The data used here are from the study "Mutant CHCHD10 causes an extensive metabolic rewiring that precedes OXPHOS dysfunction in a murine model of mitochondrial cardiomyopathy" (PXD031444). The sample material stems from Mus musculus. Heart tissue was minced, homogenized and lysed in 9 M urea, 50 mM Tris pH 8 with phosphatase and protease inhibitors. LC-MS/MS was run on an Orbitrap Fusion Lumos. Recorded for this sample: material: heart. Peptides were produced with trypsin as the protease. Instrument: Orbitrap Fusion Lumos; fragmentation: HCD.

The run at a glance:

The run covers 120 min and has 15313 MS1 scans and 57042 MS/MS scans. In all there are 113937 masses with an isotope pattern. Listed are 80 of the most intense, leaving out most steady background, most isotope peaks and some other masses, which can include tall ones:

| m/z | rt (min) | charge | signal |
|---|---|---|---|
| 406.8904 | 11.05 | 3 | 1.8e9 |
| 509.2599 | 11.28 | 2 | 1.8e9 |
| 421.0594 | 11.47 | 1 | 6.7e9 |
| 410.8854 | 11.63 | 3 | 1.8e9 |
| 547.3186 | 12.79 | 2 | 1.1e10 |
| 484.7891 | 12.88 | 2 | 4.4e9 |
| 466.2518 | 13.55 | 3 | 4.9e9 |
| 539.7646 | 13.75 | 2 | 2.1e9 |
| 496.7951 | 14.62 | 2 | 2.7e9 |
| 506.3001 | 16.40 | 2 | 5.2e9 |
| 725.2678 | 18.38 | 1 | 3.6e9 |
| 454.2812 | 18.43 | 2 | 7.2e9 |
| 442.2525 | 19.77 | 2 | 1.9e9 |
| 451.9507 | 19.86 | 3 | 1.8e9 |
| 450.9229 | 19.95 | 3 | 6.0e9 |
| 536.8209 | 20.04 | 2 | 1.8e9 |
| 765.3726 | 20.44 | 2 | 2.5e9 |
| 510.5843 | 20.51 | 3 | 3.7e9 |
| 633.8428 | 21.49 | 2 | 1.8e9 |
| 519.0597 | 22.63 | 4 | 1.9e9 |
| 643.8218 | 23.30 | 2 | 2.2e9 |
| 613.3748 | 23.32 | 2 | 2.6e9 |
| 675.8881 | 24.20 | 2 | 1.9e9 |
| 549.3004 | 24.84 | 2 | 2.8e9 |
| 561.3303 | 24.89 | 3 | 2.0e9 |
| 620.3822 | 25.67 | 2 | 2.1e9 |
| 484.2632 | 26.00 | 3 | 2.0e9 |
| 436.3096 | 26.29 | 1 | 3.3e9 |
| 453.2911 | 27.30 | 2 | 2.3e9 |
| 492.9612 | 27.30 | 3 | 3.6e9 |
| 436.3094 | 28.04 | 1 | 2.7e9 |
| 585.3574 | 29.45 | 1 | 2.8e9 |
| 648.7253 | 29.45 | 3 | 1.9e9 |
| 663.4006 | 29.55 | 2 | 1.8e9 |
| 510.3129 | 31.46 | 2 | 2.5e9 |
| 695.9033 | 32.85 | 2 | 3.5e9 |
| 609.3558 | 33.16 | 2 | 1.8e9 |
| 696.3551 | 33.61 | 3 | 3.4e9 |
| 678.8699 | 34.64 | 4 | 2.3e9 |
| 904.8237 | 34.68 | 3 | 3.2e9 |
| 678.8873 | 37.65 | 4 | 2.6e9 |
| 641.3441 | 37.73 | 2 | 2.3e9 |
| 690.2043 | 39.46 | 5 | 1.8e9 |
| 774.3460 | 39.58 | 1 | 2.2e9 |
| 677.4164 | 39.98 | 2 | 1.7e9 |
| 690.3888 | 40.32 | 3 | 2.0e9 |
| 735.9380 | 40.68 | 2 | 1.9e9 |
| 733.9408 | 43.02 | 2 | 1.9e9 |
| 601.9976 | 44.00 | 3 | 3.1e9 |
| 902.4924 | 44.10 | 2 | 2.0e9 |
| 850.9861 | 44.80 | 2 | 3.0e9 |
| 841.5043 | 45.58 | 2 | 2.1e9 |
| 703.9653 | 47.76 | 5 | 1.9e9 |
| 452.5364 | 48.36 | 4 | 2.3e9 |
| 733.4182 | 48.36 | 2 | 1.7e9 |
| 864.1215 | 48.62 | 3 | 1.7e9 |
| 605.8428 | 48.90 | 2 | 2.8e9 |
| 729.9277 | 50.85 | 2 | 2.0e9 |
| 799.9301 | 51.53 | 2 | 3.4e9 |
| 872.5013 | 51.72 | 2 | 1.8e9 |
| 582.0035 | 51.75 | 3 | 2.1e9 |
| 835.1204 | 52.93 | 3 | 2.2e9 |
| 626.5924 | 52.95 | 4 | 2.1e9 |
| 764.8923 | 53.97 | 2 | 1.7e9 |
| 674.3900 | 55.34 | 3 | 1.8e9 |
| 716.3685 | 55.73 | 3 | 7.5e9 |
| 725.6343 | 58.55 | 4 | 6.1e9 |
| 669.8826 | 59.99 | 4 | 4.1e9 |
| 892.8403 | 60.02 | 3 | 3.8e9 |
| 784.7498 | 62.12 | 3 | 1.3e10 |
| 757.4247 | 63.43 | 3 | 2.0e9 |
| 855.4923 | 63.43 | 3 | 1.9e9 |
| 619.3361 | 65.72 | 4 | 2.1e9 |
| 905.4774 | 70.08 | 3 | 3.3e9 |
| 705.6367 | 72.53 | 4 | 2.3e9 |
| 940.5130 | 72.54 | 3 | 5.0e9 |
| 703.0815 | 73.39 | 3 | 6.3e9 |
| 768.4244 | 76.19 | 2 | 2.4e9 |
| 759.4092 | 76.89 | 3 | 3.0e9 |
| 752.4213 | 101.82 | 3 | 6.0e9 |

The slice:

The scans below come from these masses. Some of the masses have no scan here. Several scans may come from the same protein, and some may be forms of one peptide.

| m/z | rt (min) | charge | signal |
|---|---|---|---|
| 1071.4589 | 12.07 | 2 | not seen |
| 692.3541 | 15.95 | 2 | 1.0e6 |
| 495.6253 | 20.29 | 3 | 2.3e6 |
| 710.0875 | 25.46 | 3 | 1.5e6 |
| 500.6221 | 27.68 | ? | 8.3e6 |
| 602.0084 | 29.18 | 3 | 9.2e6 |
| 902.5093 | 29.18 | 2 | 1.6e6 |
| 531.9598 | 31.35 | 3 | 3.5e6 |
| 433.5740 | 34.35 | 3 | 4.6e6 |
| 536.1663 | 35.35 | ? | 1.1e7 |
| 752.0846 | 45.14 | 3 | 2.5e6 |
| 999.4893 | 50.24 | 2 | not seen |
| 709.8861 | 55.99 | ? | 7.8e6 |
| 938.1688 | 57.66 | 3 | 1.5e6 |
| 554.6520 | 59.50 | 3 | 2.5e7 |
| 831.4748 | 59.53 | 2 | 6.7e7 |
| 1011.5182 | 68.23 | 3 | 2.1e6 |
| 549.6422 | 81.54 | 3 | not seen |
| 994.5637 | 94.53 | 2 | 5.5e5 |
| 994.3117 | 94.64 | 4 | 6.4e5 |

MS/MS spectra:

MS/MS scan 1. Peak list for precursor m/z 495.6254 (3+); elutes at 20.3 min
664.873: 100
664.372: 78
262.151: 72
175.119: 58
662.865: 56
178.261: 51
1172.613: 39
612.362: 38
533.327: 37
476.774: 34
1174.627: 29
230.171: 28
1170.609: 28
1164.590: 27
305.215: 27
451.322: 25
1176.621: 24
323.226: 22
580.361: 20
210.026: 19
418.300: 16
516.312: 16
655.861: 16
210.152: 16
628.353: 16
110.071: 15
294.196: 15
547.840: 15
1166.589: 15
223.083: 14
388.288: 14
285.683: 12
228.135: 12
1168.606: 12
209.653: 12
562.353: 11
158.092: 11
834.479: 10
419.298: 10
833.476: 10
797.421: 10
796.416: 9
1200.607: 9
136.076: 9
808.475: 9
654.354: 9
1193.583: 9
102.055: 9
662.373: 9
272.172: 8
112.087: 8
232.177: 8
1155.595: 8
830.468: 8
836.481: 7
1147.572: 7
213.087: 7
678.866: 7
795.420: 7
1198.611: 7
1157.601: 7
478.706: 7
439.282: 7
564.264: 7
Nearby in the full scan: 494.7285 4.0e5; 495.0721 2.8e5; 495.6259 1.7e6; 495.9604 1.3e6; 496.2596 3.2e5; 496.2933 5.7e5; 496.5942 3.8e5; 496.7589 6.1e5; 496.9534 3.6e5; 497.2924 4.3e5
Top hit: [TMTpro]-LDEK[TMTpro]ESR
Estimated confidence: almost certain
Not ruled out: nothing close
Source protein: 5'-AMP-activated protein kinase catalytic subunit alpha-1 (Prkaa1, Q5EG47)
Peak assignments:
y1	175.119
y2	262.151
y5^2+	476.774
b1	418.300
b2	533.327
b3	662.373
b4^2+	547.840
b5^2+	612.362
y1-17	158.092
immonium E	102.055
immonium R-17	112.087
intact tag	305.215

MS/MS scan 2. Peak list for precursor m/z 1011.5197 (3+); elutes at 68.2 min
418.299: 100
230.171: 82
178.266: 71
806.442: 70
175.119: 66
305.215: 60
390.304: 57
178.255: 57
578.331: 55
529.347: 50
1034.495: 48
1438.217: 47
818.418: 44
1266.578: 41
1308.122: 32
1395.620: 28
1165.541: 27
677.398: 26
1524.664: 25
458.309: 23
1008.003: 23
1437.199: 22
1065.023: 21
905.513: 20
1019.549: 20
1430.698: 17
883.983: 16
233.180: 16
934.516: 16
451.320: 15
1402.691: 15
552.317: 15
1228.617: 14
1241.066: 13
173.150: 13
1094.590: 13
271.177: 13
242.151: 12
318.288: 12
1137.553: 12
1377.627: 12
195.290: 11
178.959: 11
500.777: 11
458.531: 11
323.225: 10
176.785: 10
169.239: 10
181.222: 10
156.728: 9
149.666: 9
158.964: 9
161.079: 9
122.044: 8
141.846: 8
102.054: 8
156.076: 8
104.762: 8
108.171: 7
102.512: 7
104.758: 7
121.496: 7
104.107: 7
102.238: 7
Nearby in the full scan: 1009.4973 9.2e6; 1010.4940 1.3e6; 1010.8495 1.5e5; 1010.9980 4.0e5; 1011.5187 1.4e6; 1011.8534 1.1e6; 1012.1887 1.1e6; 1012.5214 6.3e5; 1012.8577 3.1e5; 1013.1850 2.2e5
Top hit: [TMTpro]-IC[Carbamidomethyl]VEVNGK[TMTpro]EETMSEC[Carbamidomethyl]EAGILR
Estimated confidence: almost certain
Not ruled out: nothing close
Source protein: Complement component C7 (C7, D3YXF5)
Peak assignments:
y1	175.119
y4	458.309
y5	529.347
y7	818.418
y9	1034.495
y10	1165.541
y11	1266.578
y12	1395.620
y13	1524.664
y20^2+	1308.122
b1	418.299
b2	578.331
b3	677.398
b4	806.442
b5	905.513
b6	1019.549
b10^2+	883.983
b11^2+	934.516
y2-17	271.177
y12-18	1377.627
a1	390.304
int(AGI)	242.151
immonium E	102.054
intact tag	305.215

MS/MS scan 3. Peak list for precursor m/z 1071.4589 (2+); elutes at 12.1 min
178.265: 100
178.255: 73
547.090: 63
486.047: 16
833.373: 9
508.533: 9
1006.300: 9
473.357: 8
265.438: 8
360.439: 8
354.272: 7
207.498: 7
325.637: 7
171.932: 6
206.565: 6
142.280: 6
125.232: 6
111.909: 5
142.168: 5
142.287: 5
Top hit: not identified

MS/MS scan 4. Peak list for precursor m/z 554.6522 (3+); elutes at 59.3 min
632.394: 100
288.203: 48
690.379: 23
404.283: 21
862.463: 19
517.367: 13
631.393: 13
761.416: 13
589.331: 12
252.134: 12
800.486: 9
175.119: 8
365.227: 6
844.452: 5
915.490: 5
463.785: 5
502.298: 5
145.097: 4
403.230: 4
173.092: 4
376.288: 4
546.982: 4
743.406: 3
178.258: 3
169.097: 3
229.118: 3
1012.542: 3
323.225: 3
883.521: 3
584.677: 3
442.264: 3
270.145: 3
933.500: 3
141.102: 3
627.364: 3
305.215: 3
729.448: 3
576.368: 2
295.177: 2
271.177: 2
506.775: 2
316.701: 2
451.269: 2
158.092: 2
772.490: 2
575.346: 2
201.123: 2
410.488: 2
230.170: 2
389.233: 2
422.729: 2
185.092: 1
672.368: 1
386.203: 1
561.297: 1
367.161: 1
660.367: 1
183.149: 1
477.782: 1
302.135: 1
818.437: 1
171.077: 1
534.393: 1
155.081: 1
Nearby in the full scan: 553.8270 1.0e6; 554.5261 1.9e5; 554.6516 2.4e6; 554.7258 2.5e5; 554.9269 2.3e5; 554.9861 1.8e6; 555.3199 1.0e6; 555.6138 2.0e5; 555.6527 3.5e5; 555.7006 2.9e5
Top hit: [TMTpro]-VIDPATATSVDLR
Estimated confidence: almost certain
Not ruled out: nothing close
Source protein: T-complex protein 1 subunit delta (Cct4, P80315)
Peak assignments:
y1	175.119
y2	288.203
y3	403.230
y4	502.298
y5	589.331
y6	690.379
y7	761.416
y8	862.463
y9	933.500
b1	404.283
b2	517.367
b3	632.394
b4	729.448
b5	800.486
y1-17	158.092
y2-17	271.177
y3-17	386.203
y6-18	672.368
y7-18	743.406
y8-18	844.452
y8-18^2+	422.729
y9-18	915.490
y10-18	1012.542
y10-18^2+	506.775
b6-18	883.521
a1	376.288
a5	772.490
int(PA-28)	141.102
int(AT-28)	145.097
int(AT-18)	155.081
int(PA)	169.097
int(AT)	173.092
int(ID-28)	201.123
int(ID)	229.118
int(PAT-18)	252.134
int(PAT)	270.145
int(SVD)	302.135
intact tag	305.215

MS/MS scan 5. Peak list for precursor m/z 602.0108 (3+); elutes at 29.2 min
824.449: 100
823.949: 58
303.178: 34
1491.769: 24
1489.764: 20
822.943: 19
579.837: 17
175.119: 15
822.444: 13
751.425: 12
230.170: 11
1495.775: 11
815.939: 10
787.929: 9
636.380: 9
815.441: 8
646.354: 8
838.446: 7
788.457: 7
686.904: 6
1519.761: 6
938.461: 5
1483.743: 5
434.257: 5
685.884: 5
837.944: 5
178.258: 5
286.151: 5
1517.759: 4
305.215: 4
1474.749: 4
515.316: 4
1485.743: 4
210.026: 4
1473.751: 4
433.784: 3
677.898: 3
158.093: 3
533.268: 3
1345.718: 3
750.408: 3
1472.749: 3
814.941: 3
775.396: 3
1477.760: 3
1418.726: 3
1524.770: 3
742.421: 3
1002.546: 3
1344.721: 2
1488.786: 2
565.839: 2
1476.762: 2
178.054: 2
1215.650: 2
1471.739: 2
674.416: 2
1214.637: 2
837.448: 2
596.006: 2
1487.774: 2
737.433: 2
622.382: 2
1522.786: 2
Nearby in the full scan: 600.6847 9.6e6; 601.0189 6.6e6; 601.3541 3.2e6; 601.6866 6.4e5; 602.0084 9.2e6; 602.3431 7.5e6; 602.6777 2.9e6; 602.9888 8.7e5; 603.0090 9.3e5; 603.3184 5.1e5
Top hit: [TMTpro]-EK[TMTpro]YEITEQR
Estimated confidence: almost certain
Not ruled out: nothing close
Source protein: Large ribosomal subunit protein eL6 (Rpl6, P47911)
Peak assignments:
y1	175.119
y2	303.178
y4	533.268
y5	646.354
y6	775.396
y7	938.461
y8^2+	685.884
b1	434.257
b2^2+	433.784
b3^2+	515.316
b4^2+	579.837
b5^2+	636.380
b6^2+	686.904
b7^2+	751.425
y1-17	158.093
y2-17	286.151
b6-18^2+	677.898
b7-18^2+	742.421
precursor-18^3+	596.006
intact tag	305.215

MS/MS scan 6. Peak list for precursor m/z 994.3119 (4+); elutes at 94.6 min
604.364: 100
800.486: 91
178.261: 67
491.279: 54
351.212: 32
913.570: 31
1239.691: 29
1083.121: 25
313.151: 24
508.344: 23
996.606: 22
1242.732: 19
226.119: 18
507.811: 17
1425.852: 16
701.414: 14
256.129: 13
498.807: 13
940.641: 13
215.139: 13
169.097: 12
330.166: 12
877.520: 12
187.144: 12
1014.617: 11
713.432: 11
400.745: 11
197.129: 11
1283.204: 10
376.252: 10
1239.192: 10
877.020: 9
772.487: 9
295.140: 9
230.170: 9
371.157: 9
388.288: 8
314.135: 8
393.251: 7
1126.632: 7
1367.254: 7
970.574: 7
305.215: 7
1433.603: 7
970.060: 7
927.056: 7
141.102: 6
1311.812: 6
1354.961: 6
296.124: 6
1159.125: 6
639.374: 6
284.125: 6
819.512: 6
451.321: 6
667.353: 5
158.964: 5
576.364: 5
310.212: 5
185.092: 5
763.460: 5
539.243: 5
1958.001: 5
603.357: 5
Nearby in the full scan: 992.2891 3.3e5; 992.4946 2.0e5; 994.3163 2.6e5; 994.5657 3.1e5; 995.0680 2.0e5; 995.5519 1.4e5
Top hit: [TMTpro]-ADLPVITIDPASPQSPESVDLVNEELK[TMTpro]GK[TMTpro]
Estimated confidence: almost certain
Not ruled out: nothing close
Source protein: Sodium/hydrogen exchanger 1 (Slc9a1, Q61165)
Peak assignments:
y1	451.321
y2	508.344
y3	940.641
y6	1311.812
y7	1425.852
y7^2+	713.432
y9^2+	819.512
y10^2+	877.020
y14^2+	1083.121
y15^2+	1126.632
y17^2+	1239.192
b1	376.252
b2	491.279
b3	604.364
b4	701.414
b5	800.486
b6	913.570
b7	1014.617
b9	1242.732
b7-18	996.606
a3	576.364
a5	772.487
int(PA-28)	141.102
int(PA)	169.097
int(SP)	185.092
int(IT-28)	187.144
int(PV)	197.129
int(IT)	215.139
int(PQ)	226.119
int(PAS)	256.129
int(DPA)	284.125
int(SPQ-18)	295.140
int(SPE-18)	296.124
int(LPV)	310.212
int(SPQ)	313.151
int(SPE)	314.135
int(TID)	330.166
int(DPAS)	371.157
int(PQSPE)	539.243
int(PVITID)	639.374
intact tag	305.215
y10^2+ isotope	877.520

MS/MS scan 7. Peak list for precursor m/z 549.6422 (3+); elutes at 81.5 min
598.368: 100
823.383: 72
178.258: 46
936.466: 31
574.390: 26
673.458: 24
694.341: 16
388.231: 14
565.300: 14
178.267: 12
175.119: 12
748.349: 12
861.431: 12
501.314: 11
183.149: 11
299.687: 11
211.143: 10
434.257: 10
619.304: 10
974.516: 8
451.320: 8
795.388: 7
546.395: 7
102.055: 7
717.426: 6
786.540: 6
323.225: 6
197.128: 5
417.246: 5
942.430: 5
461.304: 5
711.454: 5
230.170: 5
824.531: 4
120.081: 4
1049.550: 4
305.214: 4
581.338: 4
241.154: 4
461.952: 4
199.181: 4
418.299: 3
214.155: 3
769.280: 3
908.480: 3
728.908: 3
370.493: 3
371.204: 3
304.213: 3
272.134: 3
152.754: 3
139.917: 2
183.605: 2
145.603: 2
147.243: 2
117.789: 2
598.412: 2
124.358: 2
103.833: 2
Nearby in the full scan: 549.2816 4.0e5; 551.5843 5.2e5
Top hit: [TMTpro]-EMEELIPLVNR
Estimated confidence: almost certain
Not ruled out: nothing close
Source protein: Dynamin-3 (Dnm3, Q8BZ98)
Peak assignments:
y1	175.119
y3	388.231
y4	501.314
y5	598.368
y5^2+	299.687
y6	711.454
y7	824.531
b1	434.257
b2	565.300
b3	694.341
b4	823.383
b5	936.466
b6	1049.550
y2-17	272.134
y3-17	371.204
y5-17	581.338
a4	795.388
int(IP-28)	183.149
int(IP)	211.143
immonium E	102.055
intact tag	305.214

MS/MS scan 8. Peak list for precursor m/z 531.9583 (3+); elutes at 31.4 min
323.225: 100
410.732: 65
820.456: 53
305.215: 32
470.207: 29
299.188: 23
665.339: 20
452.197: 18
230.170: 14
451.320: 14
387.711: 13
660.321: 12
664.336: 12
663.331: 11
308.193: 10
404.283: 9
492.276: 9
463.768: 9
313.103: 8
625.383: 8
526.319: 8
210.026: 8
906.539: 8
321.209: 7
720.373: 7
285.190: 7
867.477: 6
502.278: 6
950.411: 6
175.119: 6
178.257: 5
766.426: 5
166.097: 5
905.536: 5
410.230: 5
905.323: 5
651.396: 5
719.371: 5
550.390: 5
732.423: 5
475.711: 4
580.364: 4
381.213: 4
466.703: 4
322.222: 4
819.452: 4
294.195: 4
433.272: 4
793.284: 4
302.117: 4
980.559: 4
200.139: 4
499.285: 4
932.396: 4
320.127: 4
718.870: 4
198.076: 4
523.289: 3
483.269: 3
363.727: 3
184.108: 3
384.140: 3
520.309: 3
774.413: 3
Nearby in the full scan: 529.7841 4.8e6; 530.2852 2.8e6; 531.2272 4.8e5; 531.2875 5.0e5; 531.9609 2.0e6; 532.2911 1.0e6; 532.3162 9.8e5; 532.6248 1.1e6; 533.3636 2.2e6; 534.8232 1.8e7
Top hit: none found

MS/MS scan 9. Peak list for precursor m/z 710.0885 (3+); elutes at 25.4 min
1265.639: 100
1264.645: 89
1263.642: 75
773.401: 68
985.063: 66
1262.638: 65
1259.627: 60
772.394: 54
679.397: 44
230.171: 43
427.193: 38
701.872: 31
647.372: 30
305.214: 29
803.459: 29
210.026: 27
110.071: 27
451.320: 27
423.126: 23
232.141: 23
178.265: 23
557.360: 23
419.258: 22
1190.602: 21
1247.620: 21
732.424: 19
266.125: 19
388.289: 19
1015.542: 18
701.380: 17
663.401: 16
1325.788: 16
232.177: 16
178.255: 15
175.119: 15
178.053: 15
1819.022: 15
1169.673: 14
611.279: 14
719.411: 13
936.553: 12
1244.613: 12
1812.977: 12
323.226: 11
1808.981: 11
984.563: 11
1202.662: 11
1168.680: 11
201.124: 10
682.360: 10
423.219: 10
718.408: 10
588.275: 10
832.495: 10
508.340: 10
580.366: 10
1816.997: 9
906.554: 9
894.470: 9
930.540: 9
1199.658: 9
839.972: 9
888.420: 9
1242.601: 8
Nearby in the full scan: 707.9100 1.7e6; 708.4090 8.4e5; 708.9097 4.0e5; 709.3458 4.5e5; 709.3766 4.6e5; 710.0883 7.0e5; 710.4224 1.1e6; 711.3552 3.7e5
Top hit: [Acetyl]-AGEK[TMTpro]APDTK[TMTpro]EK[TMTpro]
Estimated confidence: highly likely
Not ruled out: nothing close
Source protein: Large ribosomal subunit protein eL6 (Rpl6, P47911)
Peak assignments:
y1	451.320
y2	580.366
y4^2+	557.360
y6	1325.788
y6^2+	663.401
b4	732.424
b5	803.459
b7	1015.542
y8-17^2+	906.554
intact tag	305.214

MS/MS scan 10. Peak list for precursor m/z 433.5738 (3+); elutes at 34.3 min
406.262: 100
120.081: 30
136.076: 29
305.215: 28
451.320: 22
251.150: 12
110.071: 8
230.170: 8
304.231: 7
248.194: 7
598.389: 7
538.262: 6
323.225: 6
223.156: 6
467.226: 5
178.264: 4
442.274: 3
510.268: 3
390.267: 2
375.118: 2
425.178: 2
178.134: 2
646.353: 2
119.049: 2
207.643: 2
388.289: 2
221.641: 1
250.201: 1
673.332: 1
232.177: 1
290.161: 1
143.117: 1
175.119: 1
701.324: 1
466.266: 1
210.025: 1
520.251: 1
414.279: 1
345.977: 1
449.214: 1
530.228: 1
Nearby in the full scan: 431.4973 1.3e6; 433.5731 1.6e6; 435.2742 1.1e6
Top hit: HLTDAYFK[TMTpro]
Estimated confidence: almost certain
Not ruled out: nothing close
Source protein: Large ribosomal subunit protein eL6 (Rpl6, P47911)
Peak assignments:
y1	451.320
y2	598.389
b2	251.150
b4	467.226
b5	538.262
b6	701.324
b4-18	449.214
b5-18	520.251
a2	223.156
a5	510.268
a6	673.332
immonium H	110.071
immonium F	120.081
immonium Y	136.076
intact tag	305.215

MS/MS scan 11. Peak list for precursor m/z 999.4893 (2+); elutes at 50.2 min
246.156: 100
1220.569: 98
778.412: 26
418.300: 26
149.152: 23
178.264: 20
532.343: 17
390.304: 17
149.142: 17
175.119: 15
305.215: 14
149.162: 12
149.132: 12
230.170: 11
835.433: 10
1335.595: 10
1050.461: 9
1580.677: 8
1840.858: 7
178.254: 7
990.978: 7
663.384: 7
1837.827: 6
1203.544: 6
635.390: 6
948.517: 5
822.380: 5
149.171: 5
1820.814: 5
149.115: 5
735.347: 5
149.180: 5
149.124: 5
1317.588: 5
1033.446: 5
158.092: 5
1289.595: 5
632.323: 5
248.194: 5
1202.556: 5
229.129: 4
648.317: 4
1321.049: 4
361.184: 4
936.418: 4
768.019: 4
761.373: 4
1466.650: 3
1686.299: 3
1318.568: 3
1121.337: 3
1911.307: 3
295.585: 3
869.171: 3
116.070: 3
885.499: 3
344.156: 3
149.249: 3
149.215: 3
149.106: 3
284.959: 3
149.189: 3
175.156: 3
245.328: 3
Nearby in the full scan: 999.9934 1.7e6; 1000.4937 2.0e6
Top hit: [TMTpro]-INMN[Deamidated]GINNSSGMVDAR
Estimated confidence: almost certain
Not ruled out: nothing close
Source protein: Ubiquitin-conjugating enzyme E2 variant 2 (Ube2v2, Q9D2M8)
Peak assignments:
y1	175.119
y2	246.156
y3	361.184
y6	648.317
y7	735.347
y8	822.380
y9	936.418
y10	1050.461
y12	1220.569
y13	1335.595
y14	1466.650
y15	1580.677
b1	418.300
b2	532.343
b3	663.384
b4	778.412
b5	835.433
b6	948.517
y1-17	158.092
y2-17	229.129
y3-17	344.156
y10-17	1033.446
y12-18	1202.556
y12-17	1203.544
y13-18	1317.588
y13-17	1318.568
a1	390.304
a3	635.390
precursor-17^2+	990.978
intact tag	305.215

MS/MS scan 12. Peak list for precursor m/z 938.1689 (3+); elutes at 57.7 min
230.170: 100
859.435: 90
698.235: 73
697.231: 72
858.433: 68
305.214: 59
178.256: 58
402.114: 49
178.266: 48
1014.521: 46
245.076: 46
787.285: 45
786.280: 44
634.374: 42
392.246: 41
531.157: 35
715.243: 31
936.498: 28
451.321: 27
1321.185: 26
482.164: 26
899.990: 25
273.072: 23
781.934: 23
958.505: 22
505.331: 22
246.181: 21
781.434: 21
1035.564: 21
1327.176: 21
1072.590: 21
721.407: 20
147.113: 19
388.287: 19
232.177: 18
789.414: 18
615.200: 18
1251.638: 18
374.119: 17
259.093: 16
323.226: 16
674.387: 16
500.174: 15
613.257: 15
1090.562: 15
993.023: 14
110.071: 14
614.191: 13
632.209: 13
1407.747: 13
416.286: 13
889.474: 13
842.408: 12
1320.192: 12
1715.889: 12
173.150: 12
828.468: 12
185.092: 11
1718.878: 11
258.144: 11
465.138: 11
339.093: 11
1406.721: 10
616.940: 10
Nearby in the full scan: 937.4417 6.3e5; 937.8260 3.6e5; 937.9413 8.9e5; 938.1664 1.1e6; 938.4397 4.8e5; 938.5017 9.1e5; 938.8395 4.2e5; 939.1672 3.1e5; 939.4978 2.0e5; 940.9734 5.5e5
Top hit: none found

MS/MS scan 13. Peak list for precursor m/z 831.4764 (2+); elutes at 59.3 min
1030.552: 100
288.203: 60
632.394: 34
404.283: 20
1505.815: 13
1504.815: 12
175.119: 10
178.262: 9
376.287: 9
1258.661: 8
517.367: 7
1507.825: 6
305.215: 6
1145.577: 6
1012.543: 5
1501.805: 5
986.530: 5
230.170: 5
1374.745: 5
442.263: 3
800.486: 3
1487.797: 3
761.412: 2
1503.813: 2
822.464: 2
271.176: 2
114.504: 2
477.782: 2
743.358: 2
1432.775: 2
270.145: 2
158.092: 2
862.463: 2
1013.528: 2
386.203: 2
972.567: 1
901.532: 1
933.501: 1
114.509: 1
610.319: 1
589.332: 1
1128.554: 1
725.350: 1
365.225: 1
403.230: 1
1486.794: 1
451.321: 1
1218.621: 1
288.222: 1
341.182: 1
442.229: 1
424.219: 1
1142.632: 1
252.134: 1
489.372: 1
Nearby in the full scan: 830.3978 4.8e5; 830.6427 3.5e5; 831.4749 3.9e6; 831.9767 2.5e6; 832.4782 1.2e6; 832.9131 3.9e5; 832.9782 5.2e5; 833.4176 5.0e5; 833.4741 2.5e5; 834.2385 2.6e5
Same neutral mass as scan 4, in a different charge state and at about the same time. Recurring here: that scan's b5, y1, y2, y3, y5, y7, y8 and y9.
Top hit: [TMTpro]-VIDPATATSVDLR
Estimated confidence: almost certain
Not ruled out: nothing close
Source protein: T-complex protein 1 subunit delta (Cct4, P80315)
Peak assignments:
y1	175.119
y2	288.203
y3	403.230
y5	589.332
y7	761.412
y8	862.463
y9	933.501
y10	1030.552
y11	1145.577
y12	1258.661
b1	404.283
b2	517.367
b3	632.394
b5	800.486
b6	901.532
b7	972.567
b11	1374.745
y1-17	158.092
y2-17	271.176
y3-17	386.203
y10-18	1012.543
y10-17	1013.528
y11-17	1128.554
b9-18	1142.632
a1	376.287
a2	489.372
precursor-18^2+	822.464
int(PAT-18)	252.134
int(PAT)	270.145
int(PATA)	341.182
int(PATAT)	442.229
intact tag	305.215

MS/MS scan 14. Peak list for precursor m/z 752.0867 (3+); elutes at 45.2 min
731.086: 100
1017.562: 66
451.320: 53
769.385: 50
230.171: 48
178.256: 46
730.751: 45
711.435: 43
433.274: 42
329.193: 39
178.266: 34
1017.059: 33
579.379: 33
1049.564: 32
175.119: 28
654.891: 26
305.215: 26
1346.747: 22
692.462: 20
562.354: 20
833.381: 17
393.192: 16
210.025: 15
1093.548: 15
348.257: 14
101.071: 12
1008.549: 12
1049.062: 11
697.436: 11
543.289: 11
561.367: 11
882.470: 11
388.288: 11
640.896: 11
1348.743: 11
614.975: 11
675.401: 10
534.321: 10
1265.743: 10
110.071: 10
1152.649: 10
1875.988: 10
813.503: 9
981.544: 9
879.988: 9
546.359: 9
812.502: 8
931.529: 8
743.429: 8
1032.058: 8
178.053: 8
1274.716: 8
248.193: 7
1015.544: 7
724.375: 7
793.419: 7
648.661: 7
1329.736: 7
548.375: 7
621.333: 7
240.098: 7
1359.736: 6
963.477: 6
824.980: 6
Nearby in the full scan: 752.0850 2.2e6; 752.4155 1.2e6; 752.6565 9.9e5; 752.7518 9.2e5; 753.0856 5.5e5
Top hit: [TMTpro]-QLESNK[TMTpro]IPEVDM[Oxidation]AR
Estimated confidence: almost certain
Not ruled out: nothing close
Source protein: Prosaposin (Psap, Q61207)
Peak assignments:
y1	175.119
y3	393.192
y7	833.381
b1	433.274
b2	546.359
b3	675.401
b6^2+	654.891
b7^2+	711.435
b11^2+	931.529
y3-64	329.193
y5-64	543.289
y7-64	769.385
y8-64	882.470
b13-17^2+	1032.058
precursor-64^3+	730.751
immonium Q	101.071
intact tag	305.215
precursor-64^3+ isotope	731.086

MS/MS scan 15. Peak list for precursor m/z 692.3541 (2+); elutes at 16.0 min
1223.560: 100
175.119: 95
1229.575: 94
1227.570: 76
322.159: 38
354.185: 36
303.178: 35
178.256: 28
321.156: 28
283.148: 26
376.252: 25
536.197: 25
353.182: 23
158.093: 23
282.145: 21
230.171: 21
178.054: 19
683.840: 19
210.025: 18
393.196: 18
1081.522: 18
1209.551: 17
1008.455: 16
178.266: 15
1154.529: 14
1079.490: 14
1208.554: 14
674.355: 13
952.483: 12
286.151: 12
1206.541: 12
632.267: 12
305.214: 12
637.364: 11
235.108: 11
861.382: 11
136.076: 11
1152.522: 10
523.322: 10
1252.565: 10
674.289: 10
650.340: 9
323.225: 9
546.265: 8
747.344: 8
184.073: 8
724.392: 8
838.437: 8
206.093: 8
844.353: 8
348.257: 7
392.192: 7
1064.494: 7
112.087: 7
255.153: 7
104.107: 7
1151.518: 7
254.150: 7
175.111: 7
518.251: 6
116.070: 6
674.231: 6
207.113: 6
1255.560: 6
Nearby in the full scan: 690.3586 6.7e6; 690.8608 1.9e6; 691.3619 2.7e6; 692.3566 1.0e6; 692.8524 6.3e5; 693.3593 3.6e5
Top hit: [TMTpro]-AFNSNNEQR
Estimated confidence: almost certain
Not ruled out: nothing close
Source protein: Brefeldin A-inhibited guanine nucleotide-exchange protein 1 (Arfgef1, G3X9K3)
Peak assignments:
y1	175.119
y2	303.178
y4	546.265
y6	747.344
y7	861.382
y8	1008.455
b1	376.252
b2	523.322
b3	637.364
b4	724.392
b5	838.437
b6	952.483
b7	1081.522
y1-17	158.093
y2-17	286.151
y7-17	844.353
b7-17	1064.494
a1	348.257
precursor-17^2+	683.840
immonium R-17	112.087
intact tag	305.214

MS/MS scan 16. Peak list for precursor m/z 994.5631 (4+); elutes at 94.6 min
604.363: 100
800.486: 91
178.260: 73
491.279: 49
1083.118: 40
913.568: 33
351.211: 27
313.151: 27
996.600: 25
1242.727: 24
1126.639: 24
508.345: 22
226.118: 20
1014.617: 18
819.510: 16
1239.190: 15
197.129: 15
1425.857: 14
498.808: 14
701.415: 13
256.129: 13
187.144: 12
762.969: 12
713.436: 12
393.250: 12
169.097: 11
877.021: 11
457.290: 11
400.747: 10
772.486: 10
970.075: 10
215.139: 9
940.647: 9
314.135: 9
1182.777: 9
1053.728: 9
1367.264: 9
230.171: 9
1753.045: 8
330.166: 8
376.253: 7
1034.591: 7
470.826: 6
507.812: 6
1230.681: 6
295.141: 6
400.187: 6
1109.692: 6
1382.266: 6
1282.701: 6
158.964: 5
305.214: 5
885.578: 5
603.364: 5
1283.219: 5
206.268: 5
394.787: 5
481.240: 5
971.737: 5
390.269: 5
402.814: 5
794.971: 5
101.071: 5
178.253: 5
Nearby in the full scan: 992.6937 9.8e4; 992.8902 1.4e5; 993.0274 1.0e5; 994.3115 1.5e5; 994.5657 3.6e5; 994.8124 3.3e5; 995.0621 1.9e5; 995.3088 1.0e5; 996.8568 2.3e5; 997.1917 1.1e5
Top hit: [TMTpro]-ADLPVITIDPASPQSPESVDLVNEELK[TMTpro]GK[TMTpro] picked at isotope +1
Estimated confidence: almost certain
Not ruled out: nothing close
Source protein: Sodium/hydrogen exchanger 1 (Slc9a1, Q61165)
Peak assignments:
y2	508.345
y3	940.647
y3^2+	470.826
y4	1053.728
y5	1182.777
y7	1425.857
y7^2+	713.436
y8^2+	762.969
y9^2+	819.510
y10	1753.045
y10^2+	877.021
y12^2+	970.075
y13^2+	1034.591
y14^2+	1083.118
y15^2+	1126.639
y17^2+	1239.190
y18^2+	1282.701
b1	376.253
b2	491.279
b3	604.363
b4	701.415
b5	800.486
b6	913.568
b7	1014.617
b9	1242.727
y17-17^2+	1230.681
b7-18	996.600
b8-18	1109.692
a5	772.486
a6	885.578
int(PA)	169.097
int(IT-28)	187.144
int(PV)	197.129
int(IT)	215.139
int(PQ)	226.118
int(PAS)	256.129
int(SPQ-18)	295.141
int(SPQ)	313.151
int(SPE)	314.135
int(TID)	330.166
int(PASPQ)	481.240
immonium Q	101.071
intact tag	305.214

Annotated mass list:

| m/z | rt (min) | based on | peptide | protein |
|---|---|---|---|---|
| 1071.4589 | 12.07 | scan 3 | no label | - |
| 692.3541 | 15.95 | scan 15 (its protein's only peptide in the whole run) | [TMTpro]-AFNSNNEQR | Arfgef1 (rests on one peptide) |
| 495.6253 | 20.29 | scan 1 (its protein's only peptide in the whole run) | [TMTpro]-LDEK[TMTpro]ESR | Prkaa1 (rests on one peptide) |
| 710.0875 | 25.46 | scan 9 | [Acetyl]-AGEK[TMTpro]APDTK[TMTpro]EK[TMTpro] | Rpl6 |
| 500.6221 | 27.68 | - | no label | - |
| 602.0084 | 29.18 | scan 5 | [TMTpro]-EK[TMTpro]YEITEQR | Rpl6 |
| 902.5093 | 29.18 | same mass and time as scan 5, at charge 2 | [TMTpro]-EK[TMTpro]YEITEQR | Rpl6 |
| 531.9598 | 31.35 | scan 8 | no label | - |
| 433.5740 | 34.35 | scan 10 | HLTDAYFK[TMTpro] | Rpl6 |
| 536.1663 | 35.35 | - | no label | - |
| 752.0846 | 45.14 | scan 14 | [TMTpro]-QLESNK[TMTpro]IPEVDM[Oxidation]AR | Psap |
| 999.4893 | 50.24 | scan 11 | [TMTpro]-INMN[Deamidated]GINNSSGMVDAR | Ube2v2 |
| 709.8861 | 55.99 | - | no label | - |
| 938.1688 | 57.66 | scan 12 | no label | - |
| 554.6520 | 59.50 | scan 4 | [TMTpro]-VIDPATATSVDLR | Cct4 |
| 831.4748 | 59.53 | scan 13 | [TMTpro]-VIDPATATSVDLR | Cct4 |
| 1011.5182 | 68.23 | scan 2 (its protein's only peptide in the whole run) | [TMTpro]-IC[Carbamidomethyl]VEVNGK[TMTpro]EETMSEC[Carbamidomethyl]EAGILR | C7 (rests on one peptide) |
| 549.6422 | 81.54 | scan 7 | [TMTpro]-EMEELIPLVNR | Dnm3 |
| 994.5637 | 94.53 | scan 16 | [TMTpro]-ADLPVITIDPASPQSPESVDLVNEELK[TMTpro]GK[TMTpro] picked at isotope +1 | Slc9a1 |
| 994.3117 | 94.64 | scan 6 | [TMTpro]-ADLPVITIDPASPQSPESVDLVNEELK[TMTpro]GK[TMTpro] | Slc9a1 |

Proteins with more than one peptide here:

- Scans 5, 9 and 10: 3 peptides of Large ribosomal subunit protein eL6 (Rpl6, P47911). These scans cover residues 2-12, 219-226 and 246-254 of its 296 residues.